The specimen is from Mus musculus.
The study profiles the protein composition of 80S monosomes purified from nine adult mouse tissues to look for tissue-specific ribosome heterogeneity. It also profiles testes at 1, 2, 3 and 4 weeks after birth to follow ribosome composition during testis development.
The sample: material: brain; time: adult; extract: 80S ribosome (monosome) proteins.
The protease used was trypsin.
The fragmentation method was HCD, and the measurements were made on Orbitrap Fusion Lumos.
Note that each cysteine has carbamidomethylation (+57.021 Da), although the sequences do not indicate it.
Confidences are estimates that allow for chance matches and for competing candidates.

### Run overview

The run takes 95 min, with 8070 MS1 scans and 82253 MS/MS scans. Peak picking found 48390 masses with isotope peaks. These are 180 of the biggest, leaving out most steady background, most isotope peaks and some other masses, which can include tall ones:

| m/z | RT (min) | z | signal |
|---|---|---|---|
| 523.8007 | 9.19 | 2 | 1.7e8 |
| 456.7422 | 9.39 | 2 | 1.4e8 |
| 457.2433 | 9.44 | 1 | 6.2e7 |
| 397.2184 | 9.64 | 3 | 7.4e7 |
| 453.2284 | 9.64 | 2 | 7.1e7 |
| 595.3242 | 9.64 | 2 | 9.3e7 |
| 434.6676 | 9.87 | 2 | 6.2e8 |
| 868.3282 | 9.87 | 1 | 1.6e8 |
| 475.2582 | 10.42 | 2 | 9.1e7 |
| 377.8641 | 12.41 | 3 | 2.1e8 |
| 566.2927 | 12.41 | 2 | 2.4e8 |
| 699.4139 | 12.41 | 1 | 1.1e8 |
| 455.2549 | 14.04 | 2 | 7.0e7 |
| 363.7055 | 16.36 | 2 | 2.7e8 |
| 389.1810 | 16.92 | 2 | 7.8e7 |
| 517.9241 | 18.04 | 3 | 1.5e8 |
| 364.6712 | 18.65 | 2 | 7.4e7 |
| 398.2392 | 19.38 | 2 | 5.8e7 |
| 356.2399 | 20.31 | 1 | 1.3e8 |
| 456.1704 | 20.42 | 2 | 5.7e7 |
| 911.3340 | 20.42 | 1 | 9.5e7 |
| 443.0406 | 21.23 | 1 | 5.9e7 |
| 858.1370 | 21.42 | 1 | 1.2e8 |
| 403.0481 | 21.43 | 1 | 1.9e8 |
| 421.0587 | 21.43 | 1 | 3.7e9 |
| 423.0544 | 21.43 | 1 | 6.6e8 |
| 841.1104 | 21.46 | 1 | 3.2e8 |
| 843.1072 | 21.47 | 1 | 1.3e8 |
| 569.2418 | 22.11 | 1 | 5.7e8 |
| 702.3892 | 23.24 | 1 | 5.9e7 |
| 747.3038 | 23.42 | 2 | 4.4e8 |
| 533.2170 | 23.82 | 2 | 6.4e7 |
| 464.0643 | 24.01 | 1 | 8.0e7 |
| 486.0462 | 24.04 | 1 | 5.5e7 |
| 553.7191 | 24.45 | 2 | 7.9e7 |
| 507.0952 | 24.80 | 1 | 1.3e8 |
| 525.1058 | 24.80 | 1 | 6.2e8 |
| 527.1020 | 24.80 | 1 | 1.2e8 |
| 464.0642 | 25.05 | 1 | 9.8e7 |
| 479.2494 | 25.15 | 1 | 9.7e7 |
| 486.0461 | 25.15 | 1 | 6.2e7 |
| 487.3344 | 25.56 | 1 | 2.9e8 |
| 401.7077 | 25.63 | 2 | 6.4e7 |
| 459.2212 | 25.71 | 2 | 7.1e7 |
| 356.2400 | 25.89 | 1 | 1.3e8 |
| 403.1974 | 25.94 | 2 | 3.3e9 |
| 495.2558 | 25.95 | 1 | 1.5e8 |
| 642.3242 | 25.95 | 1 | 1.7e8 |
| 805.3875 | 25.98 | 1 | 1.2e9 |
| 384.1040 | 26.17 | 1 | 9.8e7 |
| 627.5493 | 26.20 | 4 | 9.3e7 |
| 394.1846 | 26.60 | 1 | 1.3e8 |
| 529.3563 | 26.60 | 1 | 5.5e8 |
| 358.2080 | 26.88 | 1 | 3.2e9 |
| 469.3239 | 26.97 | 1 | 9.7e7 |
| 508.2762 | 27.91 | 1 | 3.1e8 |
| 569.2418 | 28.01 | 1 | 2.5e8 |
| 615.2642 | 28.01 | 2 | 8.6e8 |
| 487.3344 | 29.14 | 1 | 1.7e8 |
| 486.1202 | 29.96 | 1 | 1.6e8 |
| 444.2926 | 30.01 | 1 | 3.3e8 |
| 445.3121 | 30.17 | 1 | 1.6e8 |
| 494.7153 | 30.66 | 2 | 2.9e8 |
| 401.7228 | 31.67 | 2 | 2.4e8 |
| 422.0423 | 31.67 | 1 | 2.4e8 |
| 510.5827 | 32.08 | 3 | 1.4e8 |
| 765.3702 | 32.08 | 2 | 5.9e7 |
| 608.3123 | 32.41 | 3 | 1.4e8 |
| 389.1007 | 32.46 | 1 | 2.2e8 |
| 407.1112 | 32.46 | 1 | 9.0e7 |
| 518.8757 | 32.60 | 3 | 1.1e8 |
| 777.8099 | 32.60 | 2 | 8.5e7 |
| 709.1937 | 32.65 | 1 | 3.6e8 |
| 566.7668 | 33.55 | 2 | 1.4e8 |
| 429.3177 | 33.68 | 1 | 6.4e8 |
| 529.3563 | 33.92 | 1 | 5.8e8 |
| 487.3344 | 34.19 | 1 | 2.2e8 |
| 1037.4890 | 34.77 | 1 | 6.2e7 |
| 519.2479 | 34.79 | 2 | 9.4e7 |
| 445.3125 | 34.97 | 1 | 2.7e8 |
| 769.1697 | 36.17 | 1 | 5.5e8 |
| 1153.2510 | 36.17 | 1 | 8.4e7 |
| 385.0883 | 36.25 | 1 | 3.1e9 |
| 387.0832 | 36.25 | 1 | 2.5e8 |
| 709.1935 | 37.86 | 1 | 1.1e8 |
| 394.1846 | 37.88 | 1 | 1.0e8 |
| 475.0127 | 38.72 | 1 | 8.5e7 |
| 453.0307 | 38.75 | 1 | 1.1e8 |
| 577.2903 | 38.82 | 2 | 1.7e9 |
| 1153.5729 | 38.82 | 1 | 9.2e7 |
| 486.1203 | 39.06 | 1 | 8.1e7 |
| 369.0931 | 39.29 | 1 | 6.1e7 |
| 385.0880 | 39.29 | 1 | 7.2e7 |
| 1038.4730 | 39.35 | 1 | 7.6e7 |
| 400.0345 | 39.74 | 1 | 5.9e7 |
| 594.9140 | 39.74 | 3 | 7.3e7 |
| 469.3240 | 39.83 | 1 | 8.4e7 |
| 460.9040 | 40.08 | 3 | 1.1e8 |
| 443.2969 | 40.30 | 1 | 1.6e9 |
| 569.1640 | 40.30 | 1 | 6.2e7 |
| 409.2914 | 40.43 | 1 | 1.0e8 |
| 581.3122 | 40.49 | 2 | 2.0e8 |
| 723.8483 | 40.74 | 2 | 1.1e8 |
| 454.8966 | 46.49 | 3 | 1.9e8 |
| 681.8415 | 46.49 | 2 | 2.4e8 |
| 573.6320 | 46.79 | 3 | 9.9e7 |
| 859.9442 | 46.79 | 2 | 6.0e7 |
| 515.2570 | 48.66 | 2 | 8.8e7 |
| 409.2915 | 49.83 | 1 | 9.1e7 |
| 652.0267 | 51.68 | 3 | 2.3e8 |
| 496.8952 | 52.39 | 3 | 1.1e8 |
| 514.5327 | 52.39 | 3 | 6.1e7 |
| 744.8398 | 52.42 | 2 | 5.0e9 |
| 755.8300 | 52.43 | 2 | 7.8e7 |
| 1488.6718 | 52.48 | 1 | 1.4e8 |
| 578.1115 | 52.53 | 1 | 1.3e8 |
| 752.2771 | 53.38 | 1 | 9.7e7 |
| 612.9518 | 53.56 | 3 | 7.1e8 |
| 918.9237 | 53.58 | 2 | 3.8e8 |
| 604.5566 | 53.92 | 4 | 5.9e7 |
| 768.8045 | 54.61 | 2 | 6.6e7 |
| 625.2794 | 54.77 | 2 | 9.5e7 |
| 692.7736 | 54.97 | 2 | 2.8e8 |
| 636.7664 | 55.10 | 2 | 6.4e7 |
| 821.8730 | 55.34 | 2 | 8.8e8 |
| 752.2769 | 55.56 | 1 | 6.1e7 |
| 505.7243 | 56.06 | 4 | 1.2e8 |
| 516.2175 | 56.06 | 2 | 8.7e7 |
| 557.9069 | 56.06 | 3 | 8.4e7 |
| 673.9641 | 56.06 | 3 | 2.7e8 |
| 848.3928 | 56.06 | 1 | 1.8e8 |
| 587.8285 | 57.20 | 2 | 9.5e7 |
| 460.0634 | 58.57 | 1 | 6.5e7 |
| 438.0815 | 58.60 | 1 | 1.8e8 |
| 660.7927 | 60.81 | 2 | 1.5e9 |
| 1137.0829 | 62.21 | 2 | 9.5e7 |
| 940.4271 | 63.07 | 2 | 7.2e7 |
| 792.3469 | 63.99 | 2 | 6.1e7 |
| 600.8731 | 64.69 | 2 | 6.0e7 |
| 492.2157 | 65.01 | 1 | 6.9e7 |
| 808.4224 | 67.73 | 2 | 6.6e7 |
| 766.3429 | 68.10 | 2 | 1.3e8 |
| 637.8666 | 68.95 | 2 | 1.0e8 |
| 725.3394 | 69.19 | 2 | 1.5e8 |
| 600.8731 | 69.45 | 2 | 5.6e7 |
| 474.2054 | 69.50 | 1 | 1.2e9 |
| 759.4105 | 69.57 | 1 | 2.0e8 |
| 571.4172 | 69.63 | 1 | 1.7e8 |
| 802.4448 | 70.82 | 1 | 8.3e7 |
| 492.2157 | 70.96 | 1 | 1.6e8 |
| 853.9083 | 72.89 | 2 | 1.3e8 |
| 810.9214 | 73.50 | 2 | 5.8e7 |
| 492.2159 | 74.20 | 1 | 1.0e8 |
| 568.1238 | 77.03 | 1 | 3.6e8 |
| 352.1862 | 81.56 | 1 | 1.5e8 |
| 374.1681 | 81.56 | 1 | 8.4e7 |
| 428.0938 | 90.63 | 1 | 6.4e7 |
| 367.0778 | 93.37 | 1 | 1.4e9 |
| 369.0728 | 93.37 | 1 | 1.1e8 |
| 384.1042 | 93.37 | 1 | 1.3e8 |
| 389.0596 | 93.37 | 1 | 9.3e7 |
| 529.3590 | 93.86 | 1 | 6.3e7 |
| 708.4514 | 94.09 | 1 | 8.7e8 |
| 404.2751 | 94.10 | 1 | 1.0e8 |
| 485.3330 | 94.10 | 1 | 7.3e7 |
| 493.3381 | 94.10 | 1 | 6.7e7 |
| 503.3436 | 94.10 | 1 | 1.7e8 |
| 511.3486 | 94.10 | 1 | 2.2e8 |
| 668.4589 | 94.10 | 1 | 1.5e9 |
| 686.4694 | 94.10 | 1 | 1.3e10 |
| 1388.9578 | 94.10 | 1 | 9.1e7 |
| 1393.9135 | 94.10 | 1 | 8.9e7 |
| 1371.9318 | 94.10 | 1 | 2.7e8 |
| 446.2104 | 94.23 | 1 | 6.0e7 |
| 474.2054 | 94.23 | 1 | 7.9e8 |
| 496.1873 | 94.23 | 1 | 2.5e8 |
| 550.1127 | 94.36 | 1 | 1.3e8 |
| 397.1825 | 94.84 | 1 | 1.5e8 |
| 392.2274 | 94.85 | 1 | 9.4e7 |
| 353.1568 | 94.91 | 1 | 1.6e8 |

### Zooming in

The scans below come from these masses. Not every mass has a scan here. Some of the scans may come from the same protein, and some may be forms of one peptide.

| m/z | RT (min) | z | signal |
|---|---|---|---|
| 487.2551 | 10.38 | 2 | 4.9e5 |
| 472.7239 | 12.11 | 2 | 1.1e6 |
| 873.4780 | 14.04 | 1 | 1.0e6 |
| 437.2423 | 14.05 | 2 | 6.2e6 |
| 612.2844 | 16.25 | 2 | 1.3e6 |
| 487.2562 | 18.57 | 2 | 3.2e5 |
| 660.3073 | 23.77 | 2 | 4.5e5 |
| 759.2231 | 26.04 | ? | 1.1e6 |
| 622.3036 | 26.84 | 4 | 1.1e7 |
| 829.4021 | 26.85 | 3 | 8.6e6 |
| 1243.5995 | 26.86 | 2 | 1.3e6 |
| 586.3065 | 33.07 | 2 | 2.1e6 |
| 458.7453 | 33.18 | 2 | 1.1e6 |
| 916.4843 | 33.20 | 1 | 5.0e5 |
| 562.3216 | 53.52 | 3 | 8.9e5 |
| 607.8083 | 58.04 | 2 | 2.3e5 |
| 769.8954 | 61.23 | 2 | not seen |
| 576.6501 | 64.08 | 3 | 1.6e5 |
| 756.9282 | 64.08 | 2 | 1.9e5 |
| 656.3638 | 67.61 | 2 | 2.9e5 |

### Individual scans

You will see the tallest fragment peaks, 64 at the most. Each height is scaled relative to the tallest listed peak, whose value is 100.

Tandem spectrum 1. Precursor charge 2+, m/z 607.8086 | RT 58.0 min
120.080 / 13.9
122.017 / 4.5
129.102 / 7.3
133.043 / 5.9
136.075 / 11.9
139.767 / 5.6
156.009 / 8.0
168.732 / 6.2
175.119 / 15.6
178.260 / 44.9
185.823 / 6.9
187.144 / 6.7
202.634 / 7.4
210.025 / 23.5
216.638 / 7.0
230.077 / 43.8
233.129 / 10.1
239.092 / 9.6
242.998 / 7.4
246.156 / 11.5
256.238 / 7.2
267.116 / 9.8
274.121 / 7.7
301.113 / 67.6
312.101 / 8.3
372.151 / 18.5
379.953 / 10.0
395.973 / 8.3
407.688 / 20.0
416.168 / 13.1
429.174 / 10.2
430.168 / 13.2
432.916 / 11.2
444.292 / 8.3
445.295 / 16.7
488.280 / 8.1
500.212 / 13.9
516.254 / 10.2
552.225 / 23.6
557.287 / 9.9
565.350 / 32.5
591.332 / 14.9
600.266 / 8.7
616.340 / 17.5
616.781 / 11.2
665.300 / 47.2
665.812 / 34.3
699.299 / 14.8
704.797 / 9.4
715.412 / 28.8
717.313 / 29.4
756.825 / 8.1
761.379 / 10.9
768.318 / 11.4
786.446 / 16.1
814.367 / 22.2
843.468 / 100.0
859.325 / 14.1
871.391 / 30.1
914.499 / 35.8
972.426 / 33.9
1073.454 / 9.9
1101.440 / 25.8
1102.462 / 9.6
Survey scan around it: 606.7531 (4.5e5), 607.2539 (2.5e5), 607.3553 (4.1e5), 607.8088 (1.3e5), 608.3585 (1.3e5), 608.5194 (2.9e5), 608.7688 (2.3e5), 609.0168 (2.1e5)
ID: [Carbamyl]-GEAAGAVQELAR, 90%
Source protein: ProSAAS (Pcsk1n, Q9QXV0)
Explained peaks: 843.468 [y8], 301.113 [b3], 230.077 [b2], 914.499 [y9], 715.412 [y6], 372.151 [b4], 616.340 [y5], 786.446 [y7], 175.119 [y1], 500.212 [b6], 246.156 [y2], 429.174 [b5], 488.280 [y4]

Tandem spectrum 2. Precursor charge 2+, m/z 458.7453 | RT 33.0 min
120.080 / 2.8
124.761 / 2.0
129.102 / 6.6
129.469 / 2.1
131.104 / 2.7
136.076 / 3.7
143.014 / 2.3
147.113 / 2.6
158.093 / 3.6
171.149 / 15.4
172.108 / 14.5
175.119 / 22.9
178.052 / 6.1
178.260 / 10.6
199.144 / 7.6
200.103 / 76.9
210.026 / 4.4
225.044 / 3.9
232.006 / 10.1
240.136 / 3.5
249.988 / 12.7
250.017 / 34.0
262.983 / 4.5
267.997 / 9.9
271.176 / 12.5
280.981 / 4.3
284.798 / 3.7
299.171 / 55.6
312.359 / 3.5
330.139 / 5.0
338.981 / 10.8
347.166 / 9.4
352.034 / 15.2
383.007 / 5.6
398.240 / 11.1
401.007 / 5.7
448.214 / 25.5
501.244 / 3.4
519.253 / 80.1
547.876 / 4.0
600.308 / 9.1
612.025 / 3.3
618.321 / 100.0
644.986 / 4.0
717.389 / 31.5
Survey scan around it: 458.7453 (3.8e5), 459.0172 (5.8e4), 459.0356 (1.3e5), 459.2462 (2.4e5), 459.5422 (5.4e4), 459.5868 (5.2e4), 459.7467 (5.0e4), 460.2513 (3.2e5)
ID: [Carbamyl]-GVVVATGDR, 90%
Source protein: Sodium/potassium-transporting ATPase subunit alpha-3 (Atp1a3, Q6PIC6)
Explained peaks: 618.321 [y6], 519.253 [y5], 200.103 [b2], 299.171 [b3], 717.389 [y7], 448.214 [y4], 175.119 [y1], 171.149 [int VV-CO], 172.108 [a2], 271.176 [a3], 398.240 [b4], 347.166 [y3], 600.308 [y6-H2O], 199.144 [int VV], 330.139 [y3-NH3], 158.093 [y1-NH3], 501.244 [y5-H2O]

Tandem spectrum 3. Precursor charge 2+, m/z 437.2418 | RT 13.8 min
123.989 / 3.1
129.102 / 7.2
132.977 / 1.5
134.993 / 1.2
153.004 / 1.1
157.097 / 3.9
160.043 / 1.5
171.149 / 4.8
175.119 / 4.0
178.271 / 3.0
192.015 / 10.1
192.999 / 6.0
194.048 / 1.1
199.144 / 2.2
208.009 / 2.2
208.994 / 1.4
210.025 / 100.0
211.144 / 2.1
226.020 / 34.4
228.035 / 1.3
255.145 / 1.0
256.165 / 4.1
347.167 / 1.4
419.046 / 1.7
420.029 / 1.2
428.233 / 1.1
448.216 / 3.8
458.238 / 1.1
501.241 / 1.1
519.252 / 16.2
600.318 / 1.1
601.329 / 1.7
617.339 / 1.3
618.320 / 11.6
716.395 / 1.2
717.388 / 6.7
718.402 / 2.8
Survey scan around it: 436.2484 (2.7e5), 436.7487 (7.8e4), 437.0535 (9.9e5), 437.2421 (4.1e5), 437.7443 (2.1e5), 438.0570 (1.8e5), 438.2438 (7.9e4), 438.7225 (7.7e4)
Compared with scan 2, the neutral mass is about 43.01 Da lighter. The peaks in common include that scan's y1, y3, y4, y5, y6 and y7. Moved by the same mass: that scan's b2 to 157.097, b3 to 256.165.
ID: GVVVATGDR, 99%
Source protein: Sodium/potassium-transporting ATPase subunit alpha-3 (Atp1a3, Q6PIC6)
Explained peaks: 519.252 [y5], 618.320 [y6], 129.102 [a2], 717.388 [y7], 256.165 [b3], 175.119 [y1], 157.097 [b2], 448.216 [y4], 347.167 [y3], 501.241 [y5-H2O], 428.233 [precursor-H2O 2+]

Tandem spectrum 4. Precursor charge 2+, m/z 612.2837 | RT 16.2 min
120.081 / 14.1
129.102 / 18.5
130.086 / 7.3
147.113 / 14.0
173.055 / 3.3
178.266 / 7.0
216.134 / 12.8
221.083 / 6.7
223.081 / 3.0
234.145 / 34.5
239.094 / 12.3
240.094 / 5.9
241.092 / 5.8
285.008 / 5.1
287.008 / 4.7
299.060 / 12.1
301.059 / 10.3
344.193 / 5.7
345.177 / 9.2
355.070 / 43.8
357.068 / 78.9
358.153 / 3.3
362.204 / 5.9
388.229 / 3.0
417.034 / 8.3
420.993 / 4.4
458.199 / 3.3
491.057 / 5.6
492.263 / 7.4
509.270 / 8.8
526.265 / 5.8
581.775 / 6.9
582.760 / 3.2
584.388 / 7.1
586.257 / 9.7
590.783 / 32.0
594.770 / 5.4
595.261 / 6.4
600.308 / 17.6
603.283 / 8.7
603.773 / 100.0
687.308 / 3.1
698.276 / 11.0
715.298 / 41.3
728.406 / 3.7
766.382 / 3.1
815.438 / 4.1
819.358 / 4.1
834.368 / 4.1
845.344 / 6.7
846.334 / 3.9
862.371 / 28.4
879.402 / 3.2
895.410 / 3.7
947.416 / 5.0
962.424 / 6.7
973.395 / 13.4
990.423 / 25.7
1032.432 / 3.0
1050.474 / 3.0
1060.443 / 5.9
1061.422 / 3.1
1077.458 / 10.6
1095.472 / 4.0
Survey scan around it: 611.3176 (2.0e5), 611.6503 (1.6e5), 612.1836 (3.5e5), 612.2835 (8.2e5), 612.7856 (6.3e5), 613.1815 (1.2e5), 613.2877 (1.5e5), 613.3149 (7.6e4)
ID: [Carbamyl]-EREQEFQSK, 80%
Source protein: V-type proton ATPase subunit G 2 (Atp6v1g2, Q9WTT4), if the peptide is right
Explained peaks: 603.773 [precursor-NH3 2+], 715.298 [b5], 234.145 [y2], 862.371 [b6], 990.423 [b7], 129.102 [y1-H2O], 120.081 [Imm-F], 147.113 [y1], 973.395 [b7-NH3], 216.134 [y2-H2O], 698.276 [b5-NH3], 1077.458 [b8], 586.257 [b4], 345.177 [y3-NH3], 509.270 [y4], 603.283 [precursor-H2O 2+], 130.086 [y1-NH3], 845.344 [b6-NH3], 1060.443 [b8-NH3], 362.204 [y3], 526.265 [y8 2+], 344.193 [y3-H2O], 834.368 [a6], 895.410 [y7], 458.199 [b3], 358.153 [b5 2+], 173.055 [b1], 687.308 [a5], 766.382 [y6]

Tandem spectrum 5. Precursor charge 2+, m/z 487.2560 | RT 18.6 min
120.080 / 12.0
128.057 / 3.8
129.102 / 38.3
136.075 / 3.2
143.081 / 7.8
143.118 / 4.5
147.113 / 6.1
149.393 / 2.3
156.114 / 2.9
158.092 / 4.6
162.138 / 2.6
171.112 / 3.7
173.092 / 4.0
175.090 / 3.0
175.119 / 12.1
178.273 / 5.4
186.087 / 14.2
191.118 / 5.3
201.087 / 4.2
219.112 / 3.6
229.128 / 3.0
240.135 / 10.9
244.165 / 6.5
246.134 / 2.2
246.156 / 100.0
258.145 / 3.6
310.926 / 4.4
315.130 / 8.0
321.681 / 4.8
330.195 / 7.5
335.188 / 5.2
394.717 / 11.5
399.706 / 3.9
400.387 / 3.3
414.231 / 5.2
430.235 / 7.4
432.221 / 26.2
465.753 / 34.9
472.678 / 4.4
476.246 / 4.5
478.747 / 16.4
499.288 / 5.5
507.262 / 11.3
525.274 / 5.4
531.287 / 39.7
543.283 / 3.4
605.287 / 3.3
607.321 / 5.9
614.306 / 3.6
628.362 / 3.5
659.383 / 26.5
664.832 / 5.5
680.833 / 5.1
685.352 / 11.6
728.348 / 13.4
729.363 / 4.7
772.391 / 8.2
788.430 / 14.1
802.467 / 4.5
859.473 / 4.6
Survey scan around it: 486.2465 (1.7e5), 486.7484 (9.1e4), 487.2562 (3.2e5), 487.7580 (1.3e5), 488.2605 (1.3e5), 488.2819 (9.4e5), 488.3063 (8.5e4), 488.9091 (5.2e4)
ID: [Carbamyl]-AAEKVADAR, 85%
Source protein: V-type proton ATPase subunit G 2 (Atp6v1g2, Q9WTT4)
Explained peaks: 246.156 [y2], 531.287 [y5], 659.383 [y6], 432.221 [y4], 478.747 [precursor-NH3 2+], 186.087 [b2], 788.430 [y7], 175.119 [y1], 394.717 [y7 2+], 240.135 [int EK-H2O], 315.130 [b3], 330.195 [y6 2+], 430.235 [y8 2+], 321.681 [y6-NH3 2+], 158.092 [a2], 143.118 [int VA-CO], 201.087 [int AE], 173.092 [int AE-CO], 171.112 [int VA], 258.145 [int EK], 229.128 [y2-NH3]

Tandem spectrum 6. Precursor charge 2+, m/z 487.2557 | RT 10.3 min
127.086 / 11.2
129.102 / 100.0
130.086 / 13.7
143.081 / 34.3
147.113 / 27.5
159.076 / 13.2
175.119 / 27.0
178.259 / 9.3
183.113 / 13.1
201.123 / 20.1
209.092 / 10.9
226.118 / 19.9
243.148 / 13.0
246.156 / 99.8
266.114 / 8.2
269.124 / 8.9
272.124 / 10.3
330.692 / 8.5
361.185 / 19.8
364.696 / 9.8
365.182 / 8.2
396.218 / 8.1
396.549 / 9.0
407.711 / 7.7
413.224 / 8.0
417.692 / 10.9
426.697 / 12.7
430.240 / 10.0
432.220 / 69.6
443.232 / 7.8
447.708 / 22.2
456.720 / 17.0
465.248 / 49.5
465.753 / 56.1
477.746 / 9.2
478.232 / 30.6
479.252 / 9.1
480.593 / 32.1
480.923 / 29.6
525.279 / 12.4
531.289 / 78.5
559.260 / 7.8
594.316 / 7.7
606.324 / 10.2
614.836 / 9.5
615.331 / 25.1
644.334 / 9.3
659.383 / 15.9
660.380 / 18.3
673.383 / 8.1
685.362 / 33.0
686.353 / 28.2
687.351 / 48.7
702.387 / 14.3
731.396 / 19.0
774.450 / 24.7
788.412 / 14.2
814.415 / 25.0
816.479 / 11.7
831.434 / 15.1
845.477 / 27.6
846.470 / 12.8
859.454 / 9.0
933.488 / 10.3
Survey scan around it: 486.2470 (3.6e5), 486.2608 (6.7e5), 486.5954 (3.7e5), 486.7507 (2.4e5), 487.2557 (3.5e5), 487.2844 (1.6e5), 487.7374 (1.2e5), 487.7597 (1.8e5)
Same precursor as scan 5, but 8 min earlier. A modification may sit on another residue here, which would move the fragments between the two sites. Recurring here: scan 5's y1, y2, y4 and y5.
ID: AAEK[Carbamyl]VADAR, 90%
Source protein: V-type proton ATPase subunit G 2 (Atp6v1g2, Q9WTT4)
Explained peaks: 246.156 [y2], 531.289 [y5], 432.220 [y4], 143.081 [b2], 685.362 [y6-NH3], 175.119 [y1], 361.185 [y3], 831.434 [y7], 702.387 [y6], 272.124 [b3]

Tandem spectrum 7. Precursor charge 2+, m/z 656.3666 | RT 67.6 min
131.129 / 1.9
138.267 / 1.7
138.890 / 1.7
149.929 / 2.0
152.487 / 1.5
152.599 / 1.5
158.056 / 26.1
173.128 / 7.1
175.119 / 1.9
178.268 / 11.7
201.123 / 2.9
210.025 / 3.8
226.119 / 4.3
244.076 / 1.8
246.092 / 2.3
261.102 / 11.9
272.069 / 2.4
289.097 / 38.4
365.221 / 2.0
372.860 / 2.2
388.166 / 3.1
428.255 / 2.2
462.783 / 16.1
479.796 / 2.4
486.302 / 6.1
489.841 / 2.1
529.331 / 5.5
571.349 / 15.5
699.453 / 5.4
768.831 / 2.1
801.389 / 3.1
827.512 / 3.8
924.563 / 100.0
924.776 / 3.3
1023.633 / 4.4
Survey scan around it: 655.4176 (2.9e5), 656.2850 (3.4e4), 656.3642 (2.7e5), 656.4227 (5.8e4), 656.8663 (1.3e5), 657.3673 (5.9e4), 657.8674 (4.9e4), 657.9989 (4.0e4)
ID: [Carbamyl]-NMVPQQALVIR, 85%
Source protein: Sodium/potassium-transporting ATPase subunit alpha-3 (Atp1a3, Q6PIC6) (or a close relative)
Explained peaks: 924.563 [y8], 289.097 [b2], 158.056 [b1], 462.783 [y8 2+], 261.102 [a2], 699.453 [y6], 1023.633 [y9], 226.119 [int PQ], 827.512 [y7], 388.166 [b3], 272.069 [b2-NH3], 175.119 [y1]

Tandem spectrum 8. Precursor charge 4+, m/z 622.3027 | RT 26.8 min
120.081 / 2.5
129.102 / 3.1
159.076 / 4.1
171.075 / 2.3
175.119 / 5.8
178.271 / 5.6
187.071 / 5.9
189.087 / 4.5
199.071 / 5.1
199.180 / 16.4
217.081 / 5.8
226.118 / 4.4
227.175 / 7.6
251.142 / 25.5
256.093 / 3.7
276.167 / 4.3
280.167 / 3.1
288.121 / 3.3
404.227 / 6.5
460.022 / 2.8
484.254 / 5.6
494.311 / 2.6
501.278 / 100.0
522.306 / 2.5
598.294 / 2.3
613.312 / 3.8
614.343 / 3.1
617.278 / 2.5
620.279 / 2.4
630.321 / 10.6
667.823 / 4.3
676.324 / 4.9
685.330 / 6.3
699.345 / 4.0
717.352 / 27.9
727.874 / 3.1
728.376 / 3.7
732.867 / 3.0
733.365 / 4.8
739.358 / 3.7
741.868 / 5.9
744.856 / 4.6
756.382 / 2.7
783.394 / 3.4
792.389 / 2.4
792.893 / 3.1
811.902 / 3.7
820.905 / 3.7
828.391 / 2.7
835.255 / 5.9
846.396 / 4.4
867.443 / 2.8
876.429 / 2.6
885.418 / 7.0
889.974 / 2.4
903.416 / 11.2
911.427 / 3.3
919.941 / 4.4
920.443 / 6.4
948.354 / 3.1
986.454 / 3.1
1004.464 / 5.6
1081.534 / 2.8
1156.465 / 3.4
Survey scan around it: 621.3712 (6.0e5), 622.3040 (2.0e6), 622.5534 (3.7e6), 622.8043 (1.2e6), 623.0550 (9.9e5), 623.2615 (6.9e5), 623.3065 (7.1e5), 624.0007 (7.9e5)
ID: IISAHGCKVDNSSLTGESEPQTR, 99%
Source protein: Sodium/potassium-transporting ATPase subunit alpha-3 (Atp1a3, Q6PIC6)
Explained peaks: 501.278 [y4], 717.352 [y6], 251.142 [y4 2+], 199.180 [a2], 903.416 [y8], 630.321 [y5], 227.175 [b2], 404.227 [y3], 920.443 [b18-H2O 2+ M+1], 685.330 [b13 2+], 741.868 [b14 2+], 187.071 [int GE], 217.081 [int ES], 175.119 [y1], 1004.464 [y9], 484.254 [y4-NH3], 199.071 [int ES-H2O], 676.324 [b13-H2O 2+], 733.365 [b14-NH3 2+], 189.087 [int ES-CO], 846.396 [y7], 226.118 [int PQ], 919.941 [b18-H2O 2+], 276.167 [y2], 159.076 [int SA], 699.345 [y6-H2O], 739.358 [b7], 820.905 [b16 2+], 811.902 [b16-H2O 2+], 783.394 [b15-H2O 2+], 288.121 [int TGE], 986.454 [y9-H2O], 792.893 [b15 2+ M+1], 732.867 [b14-H2O 2+], 867.443 [b8], 828.391 [y7-H2O], 876.429 [b17-H2O 2+], 494.311 [a5], 522.306 [b5], 792.389 [b15 2+], 598.294 [b11 2+]

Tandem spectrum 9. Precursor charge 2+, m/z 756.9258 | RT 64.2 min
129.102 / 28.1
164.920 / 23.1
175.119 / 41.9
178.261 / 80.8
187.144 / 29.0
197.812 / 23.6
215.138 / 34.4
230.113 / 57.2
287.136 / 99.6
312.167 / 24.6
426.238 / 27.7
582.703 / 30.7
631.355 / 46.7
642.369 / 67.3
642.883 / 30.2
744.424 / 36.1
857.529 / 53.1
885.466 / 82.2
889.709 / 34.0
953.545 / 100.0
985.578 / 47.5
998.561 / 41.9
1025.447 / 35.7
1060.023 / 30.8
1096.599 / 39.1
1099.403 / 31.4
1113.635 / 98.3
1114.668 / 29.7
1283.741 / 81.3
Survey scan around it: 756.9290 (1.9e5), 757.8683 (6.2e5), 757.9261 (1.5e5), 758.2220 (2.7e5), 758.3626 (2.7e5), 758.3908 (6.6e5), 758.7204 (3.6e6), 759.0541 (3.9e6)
ID: TQGIQQLLQAEKR, 99%
Source protein: V-type proton ATPase subunit G 2 (Atp6v1g2, Q9WTT4)
Explained peaks: 287.136 [b3], 1113.635 [y9], 1283.741 [y11], 642.369 [y11 2+], 230.113 [b2], 857.529 [y7], 985.578 [y8], 631.355 [y5], 175.119 [y1], 1096.599 [y9-NH3], 744.424 [y6]

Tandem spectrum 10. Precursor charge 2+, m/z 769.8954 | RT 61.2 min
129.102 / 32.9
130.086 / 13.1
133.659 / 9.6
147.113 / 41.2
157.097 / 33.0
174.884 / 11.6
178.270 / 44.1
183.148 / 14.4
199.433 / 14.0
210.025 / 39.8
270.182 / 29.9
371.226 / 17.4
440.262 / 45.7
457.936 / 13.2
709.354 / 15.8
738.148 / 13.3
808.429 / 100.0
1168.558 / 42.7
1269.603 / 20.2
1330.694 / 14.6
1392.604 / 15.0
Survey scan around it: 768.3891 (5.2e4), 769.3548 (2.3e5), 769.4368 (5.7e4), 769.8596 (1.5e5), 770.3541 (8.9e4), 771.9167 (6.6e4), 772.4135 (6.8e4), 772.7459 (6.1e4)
ID: [Carbamyl]-ILTGSSEPEAAPAPR, 40%
Source protein: ProSAAS (Pcsk1n, Q9QXV0), if the peptide is right
Explained peaks: 808.429 [y8], 440.262 [y4], 1168.558 [y12], 157.097 [b1], 129.102 [a1], 270.182 [b2], 1269.603 [y13], 371.226 [b3]

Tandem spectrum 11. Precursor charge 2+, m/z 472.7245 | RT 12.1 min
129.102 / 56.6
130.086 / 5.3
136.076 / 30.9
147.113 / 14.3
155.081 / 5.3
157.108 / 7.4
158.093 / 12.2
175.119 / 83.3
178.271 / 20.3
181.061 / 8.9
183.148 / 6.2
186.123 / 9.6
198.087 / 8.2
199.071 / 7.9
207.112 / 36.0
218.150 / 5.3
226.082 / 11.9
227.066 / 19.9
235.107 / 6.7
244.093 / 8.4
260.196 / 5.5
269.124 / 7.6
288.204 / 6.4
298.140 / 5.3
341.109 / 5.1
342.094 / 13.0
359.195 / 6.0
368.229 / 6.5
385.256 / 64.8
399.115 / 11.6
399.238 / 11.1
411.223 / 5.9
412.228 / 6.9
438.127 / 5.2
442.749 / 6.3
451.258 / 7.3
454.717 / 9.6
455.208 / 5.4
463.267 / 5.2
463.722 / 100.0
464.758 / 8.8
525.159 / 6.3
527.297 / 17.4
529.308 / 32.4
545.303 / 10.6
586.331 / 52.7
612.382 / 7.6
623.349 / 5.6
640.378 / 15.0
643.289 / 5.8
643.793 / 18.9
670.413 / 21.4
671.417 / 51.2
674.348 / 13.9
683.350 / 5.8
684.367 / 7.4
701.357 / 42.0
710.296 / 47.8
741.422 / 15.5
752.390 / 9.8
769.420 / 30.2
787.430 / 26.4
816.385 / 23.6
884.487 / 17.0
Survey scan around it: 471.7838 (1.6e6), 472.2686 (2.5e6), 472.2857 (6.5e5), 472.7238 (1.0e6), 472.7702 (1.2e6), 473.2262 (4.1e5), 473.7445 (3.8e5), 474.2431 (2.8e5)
ID: QDDGGSPIR, 99%
Source protein: Neural cell adhesion molecule 1 (Ncam1, P13595)
Explained peaks: 463.722 [precursor-H2O 2+], 175.119 [y1], 385.256 [y3], 586.331 [y6], 701.357 [y7], 529.308 [y5], 816.385 [y8], 227.066 [b2-NH3], 342.094 [b3-NH3], 158.093 [y1-NH3], 226.082 [b2-H2O], 399.115 [b4-NH3], 244.093 [b2], 157.108 [y1-H2O], 368.229 [y3-NH3], 288.204 [y2], 683.350 [y7-H2O], 341.109 [b3-H2O]

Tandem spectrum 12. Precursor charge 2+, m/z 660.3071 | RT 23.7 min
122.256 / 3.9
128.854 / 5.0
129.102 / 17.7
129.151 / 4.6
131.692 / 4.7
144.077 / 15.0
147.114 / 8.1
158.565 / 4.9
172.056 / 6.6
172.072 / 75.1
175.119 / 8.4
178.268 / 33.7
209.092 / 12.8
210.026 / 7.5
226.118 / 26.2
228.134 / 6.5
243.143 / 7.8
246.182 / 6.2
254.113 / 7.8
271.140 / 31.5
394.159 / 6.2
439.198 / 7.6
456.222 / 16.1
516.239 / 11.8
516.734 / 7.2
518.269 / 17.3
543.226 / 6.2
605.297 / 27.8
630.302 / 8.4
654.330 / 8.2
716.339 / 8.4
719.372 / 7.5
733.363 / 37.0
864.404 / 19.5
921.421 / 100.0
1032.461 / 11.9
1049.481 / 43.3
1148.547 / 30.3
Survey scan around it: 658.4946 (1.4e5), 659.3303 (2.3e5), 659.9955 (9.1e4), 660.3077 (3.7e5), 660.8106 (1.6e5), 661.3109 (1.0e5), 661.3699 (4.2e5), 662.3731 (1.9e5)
ID: [Carbamyl]-QVQGMQSSQQR, 85%
Source protein: V-type proton ATPase subunit G 2 (Atp6v1g2, Q9WTT4)
Explained peaks: 921.421 [y8], 172.072 [b1], 1049.481 [y9], 733.363 [y6], 271.140 [b2], 1148.547 [y10], 605.297 [y5], 864.404 [y7], 518.269 [y4], 456.222 [b4], 144.077 [a1], 1032.461 [y9-NH3], 516.239 [y9-H2O 2+], 175.119 [y1], 716.339 [y6-NH3], 243.143 [a2], 254.113 [b2-NH3], 439.198 [b4-NH3], 516.734 [y9-NH3 2+], 228.134 [int VQ]

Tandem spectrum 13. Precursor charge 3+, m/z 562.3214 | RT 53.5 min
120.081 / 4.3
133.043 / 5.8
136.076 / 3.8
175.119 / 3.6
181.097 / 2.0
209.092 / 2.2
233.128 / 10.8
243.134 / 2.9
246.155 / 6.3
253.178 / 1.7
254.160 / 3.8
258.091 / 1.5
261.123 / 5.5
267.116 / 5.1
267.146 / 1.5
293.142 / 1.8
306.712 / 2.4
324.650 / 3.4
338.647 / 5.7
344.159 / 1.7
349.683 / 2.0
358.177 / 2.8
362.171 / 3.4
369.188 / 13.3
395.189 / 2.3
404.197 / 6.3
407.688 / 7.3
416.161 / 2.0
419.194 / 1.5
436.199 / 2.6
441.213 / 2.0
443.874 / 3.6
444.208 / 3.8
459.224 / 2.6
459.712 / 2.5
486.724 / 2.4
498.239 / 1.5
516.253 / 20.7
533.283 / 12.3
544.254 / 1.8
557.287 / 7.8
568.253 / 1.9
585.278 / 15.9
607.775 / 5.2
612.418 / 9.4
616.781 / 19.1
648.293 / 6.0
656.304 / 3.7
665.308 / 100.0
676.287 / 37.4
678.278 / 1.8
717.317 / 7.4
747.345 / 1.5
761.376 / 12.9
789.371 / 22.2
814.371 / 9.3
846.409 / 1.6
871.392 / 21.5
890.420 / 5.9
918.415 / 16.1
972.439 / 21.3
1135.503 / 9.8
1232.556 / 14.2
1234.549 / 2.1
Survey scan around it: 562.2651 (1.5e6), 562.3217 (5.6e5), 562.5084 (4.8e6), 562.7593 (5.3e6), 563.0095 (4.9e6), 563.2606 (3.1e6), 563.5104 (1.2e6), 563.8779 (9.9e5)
ID: none found

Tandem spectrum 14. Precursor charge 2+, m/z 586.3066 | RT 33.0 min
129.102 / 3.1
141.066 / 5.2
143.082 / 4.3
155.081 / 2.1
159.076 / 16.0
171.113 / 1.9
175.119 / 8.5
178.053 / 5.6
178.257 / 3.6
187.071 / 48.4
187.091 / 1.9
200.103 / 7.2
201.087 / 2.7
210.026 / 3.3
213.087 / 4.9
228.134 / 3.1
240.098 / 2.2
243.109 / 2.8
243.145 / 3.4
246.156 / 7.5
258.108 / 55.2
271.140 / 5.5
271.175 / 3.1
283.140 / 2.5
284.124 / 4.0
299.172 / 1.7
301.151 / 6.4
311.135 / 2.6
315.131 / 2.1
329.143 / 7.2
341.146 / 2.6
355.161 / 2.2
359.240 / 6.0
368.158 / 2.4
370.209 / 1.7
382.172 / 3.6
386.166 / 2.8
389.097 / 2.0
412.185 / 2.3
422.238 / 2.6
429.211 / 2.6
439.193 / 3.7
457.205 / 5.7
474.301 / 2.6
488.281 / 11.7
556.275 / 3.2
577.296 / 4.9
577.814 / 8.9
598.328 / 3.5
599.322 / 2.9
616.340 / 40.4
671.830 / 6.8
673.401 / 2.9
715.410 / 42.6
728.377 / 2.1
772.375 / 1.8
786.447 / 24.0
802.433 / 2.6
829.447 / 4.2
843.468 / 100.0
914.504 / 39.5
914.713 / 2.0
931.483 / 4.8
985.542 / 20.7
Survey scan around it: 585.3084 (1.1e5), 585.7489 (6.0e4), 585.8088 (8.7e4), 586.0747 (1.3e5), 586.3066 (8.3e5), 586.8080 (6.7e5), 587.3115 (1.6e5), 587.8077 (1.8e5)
Compared with scan 1, this peptide measures about 43.00 Da lighter. Recurring here: that scan's y1, y2, y4, y5, y6, y7, y8 and y9. Shifted by that mass: that scan's b2 to 187.071, b3 to 258.108, b4 to 329.143, b5 to 386.166, b6 to 457.205.
ID: GEAAGAVQELAR, 99%
Source protein: ProSAAS (Pcsk1n, Q9QXV0)
Explained peaks: 843.468 [y8], 258.108 [b3], 187.071 [b2], 715.410 [y6], 616.340 [y5], 914.504 [y9], 786.447 [y7], 985.542 [y10], 159.076 [a2], 488.281 [y4], 175.119 [y1], 246.156 [y2], 200.103 [int AAG], 329.143 [b4], 301.151 [a4], 359.240 [y3], 457.205 [b6], 271.140 [int AAGA], 577.296 [precursor-H2O 2+], 143.082 [int AA], 439.193 [b6-H2O], 598.328 [y5-H2O], 556.275 [b7], 228.134 [int VQ], 386.166 [b5], 201.087 [int EA], 311.135 [b4-H2O], 422.238 [y8 2+], 429.211 [a6], 368.158 [b5-H2O], 240.098 [b3-H2O], 171.113 [int AV], 299.172 [int AVQ]

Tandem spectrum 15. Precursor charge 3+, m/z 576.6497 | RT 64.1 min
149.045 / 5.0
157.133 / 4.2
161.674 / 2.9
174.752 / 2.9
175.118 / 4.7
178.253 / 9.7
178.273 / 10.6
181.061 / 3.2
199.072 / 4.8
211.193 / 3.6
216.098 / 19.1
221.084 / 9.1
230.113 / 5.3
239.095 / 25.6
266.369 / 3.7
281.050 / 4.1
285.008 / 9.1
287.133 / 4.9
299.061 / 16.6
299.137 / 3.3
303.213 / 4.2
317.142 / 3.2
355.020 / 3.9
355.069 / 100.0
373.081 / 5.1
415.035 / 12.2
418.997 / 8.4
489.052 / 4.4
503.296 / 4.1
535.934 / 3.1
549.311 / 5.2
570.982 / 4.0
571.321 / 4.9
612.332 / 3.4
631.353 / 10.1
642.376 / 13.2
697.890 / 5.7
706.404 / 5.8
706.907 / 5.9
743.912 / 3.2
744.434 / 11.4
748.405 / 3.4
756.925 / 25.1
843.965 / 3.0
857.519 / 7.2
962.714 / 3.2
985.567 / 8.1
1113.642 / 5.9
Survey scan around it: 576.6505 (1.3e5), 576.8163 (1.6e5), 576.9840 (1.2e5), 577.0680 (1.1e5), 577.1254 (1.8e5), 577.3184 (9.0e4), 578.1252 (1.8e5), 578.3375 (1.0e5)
Relative to scan 9, this peptide measures about 215.09 Da heavier. The two peak together, so the shorter may have broken off the longer in the ion source. Recurring here: that scan's y1, y5, y6, y7, y8, y9 and y11 2+.
ID: SQTQGIQQLLQAEKR, 99%
Source protein: V-type proton ATPase subunit G 2 (Atp6v1g2, Q9WTT4)
Explained peaks: 756.925 [y13 2+], 216.098 [b2], 642.376 [y11 2+], 744.434 [y6], 631.353 [y5], 985.567 [y8], 857.519 [y7], 1113.642 [y9], 706.907 [y12 2+ M+1], 706.404 [y12 2+], 697.890 [y12-NH3 2+], 287.133 [int TQG], 571.321 [precursor-NH3 3+ M+1], 199.072 [b2-NH3], 175.118 [y1], 303.213 [y2], 503.296 [y4], 570.982 [precursor-NH3 3+], 748.405 [y13-NH3 2+], 299.137 [b3-H2O], 317.142 [b3]

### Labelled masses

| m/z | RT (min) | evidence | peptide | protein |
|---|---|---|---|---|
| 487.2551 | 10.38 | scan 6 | AAEK[Carbamyl]VADAR | Atp6v1g2 |
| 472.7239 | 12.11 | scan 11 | QDDGGSPIR | Ncam1 |
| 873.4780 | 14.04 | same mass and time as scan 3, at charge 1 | GVVVATGDR | Atp1a3 |
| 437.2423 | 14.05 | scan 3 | GVVVATGDR | Atp1a3 |
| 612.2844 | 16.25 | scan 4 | [Carbamyl]-EREQEFQSK (uncertain) | Atp6v1g2, if the peptide is right |
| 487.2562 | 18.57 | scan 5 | [Carbamyl]-AAEKVADAR | Atp6v1g2 |
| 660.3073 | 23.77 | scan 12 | [Carbamyl]-QVQGMQSSQQR | Atp6v1g2 |
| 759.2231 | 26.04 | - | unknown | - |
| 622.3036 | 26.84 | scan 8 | IISAHGCKVDNSSLTGESEPQTR | Atp1a3 |
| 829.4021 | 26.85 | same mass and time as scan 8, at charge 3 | IISAHGCKVDNSSLTGESEPQTR | Atp1a3 |
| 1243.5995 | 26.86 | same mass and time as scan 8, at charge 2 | IISAHGCKVDNSSLTGESEPQTR | Atp1a3 |
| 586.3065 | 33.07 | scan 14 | GEAAGAVQELAR | Pcsk1n |
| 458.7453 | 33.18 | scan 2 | [Carbamyl]-GVVVATGDR | Atp1a3 |
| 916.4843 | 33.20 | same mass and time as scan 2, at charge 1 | [Carbamyl]-GVVVATGDR | Atp1a3 |
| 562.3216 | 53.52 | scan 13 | unknown | - |
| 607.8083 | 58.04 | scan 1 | [Carbamyl]-GEAAGAVQELAR | Pcsk1n |
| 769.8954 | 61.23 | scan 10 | [Carbamyl]-ILTGSSEPEAAPAPR (only a guess) | Pcsk1n, if the peptide is right |
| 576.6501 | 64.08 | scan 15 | SQTQGIQQLLQAEKR | Atp6v1g2 |
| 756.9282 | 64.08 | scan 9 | TQGIQQLLQAEKR | Atp6v1g2 |
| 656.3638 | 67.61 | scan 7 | [Carbamyl]-NMVPQQALVIR | Atp1a3 (or a close relative) |

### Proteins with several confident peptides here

- Scans 2, 3, 7 and 8: 3 peptides of Sodium/potassium-transporting ATPase subunit alpha-3 (Atp1a3, Q6PIC6). These scans cover residues 153-163, 195-217 and 246-254 of its 1013 residues. 1 of the peptides could also come from a close relative.
- Scans 5, 6, 9, 12 and 15: 4 peptides of V-type proton ATPase subunit G 2 (Atp6v1g2, Q9WTT4). These scans cover residues 3-26 and 80-90 of its 118 residues. Scan 4 may belong here too.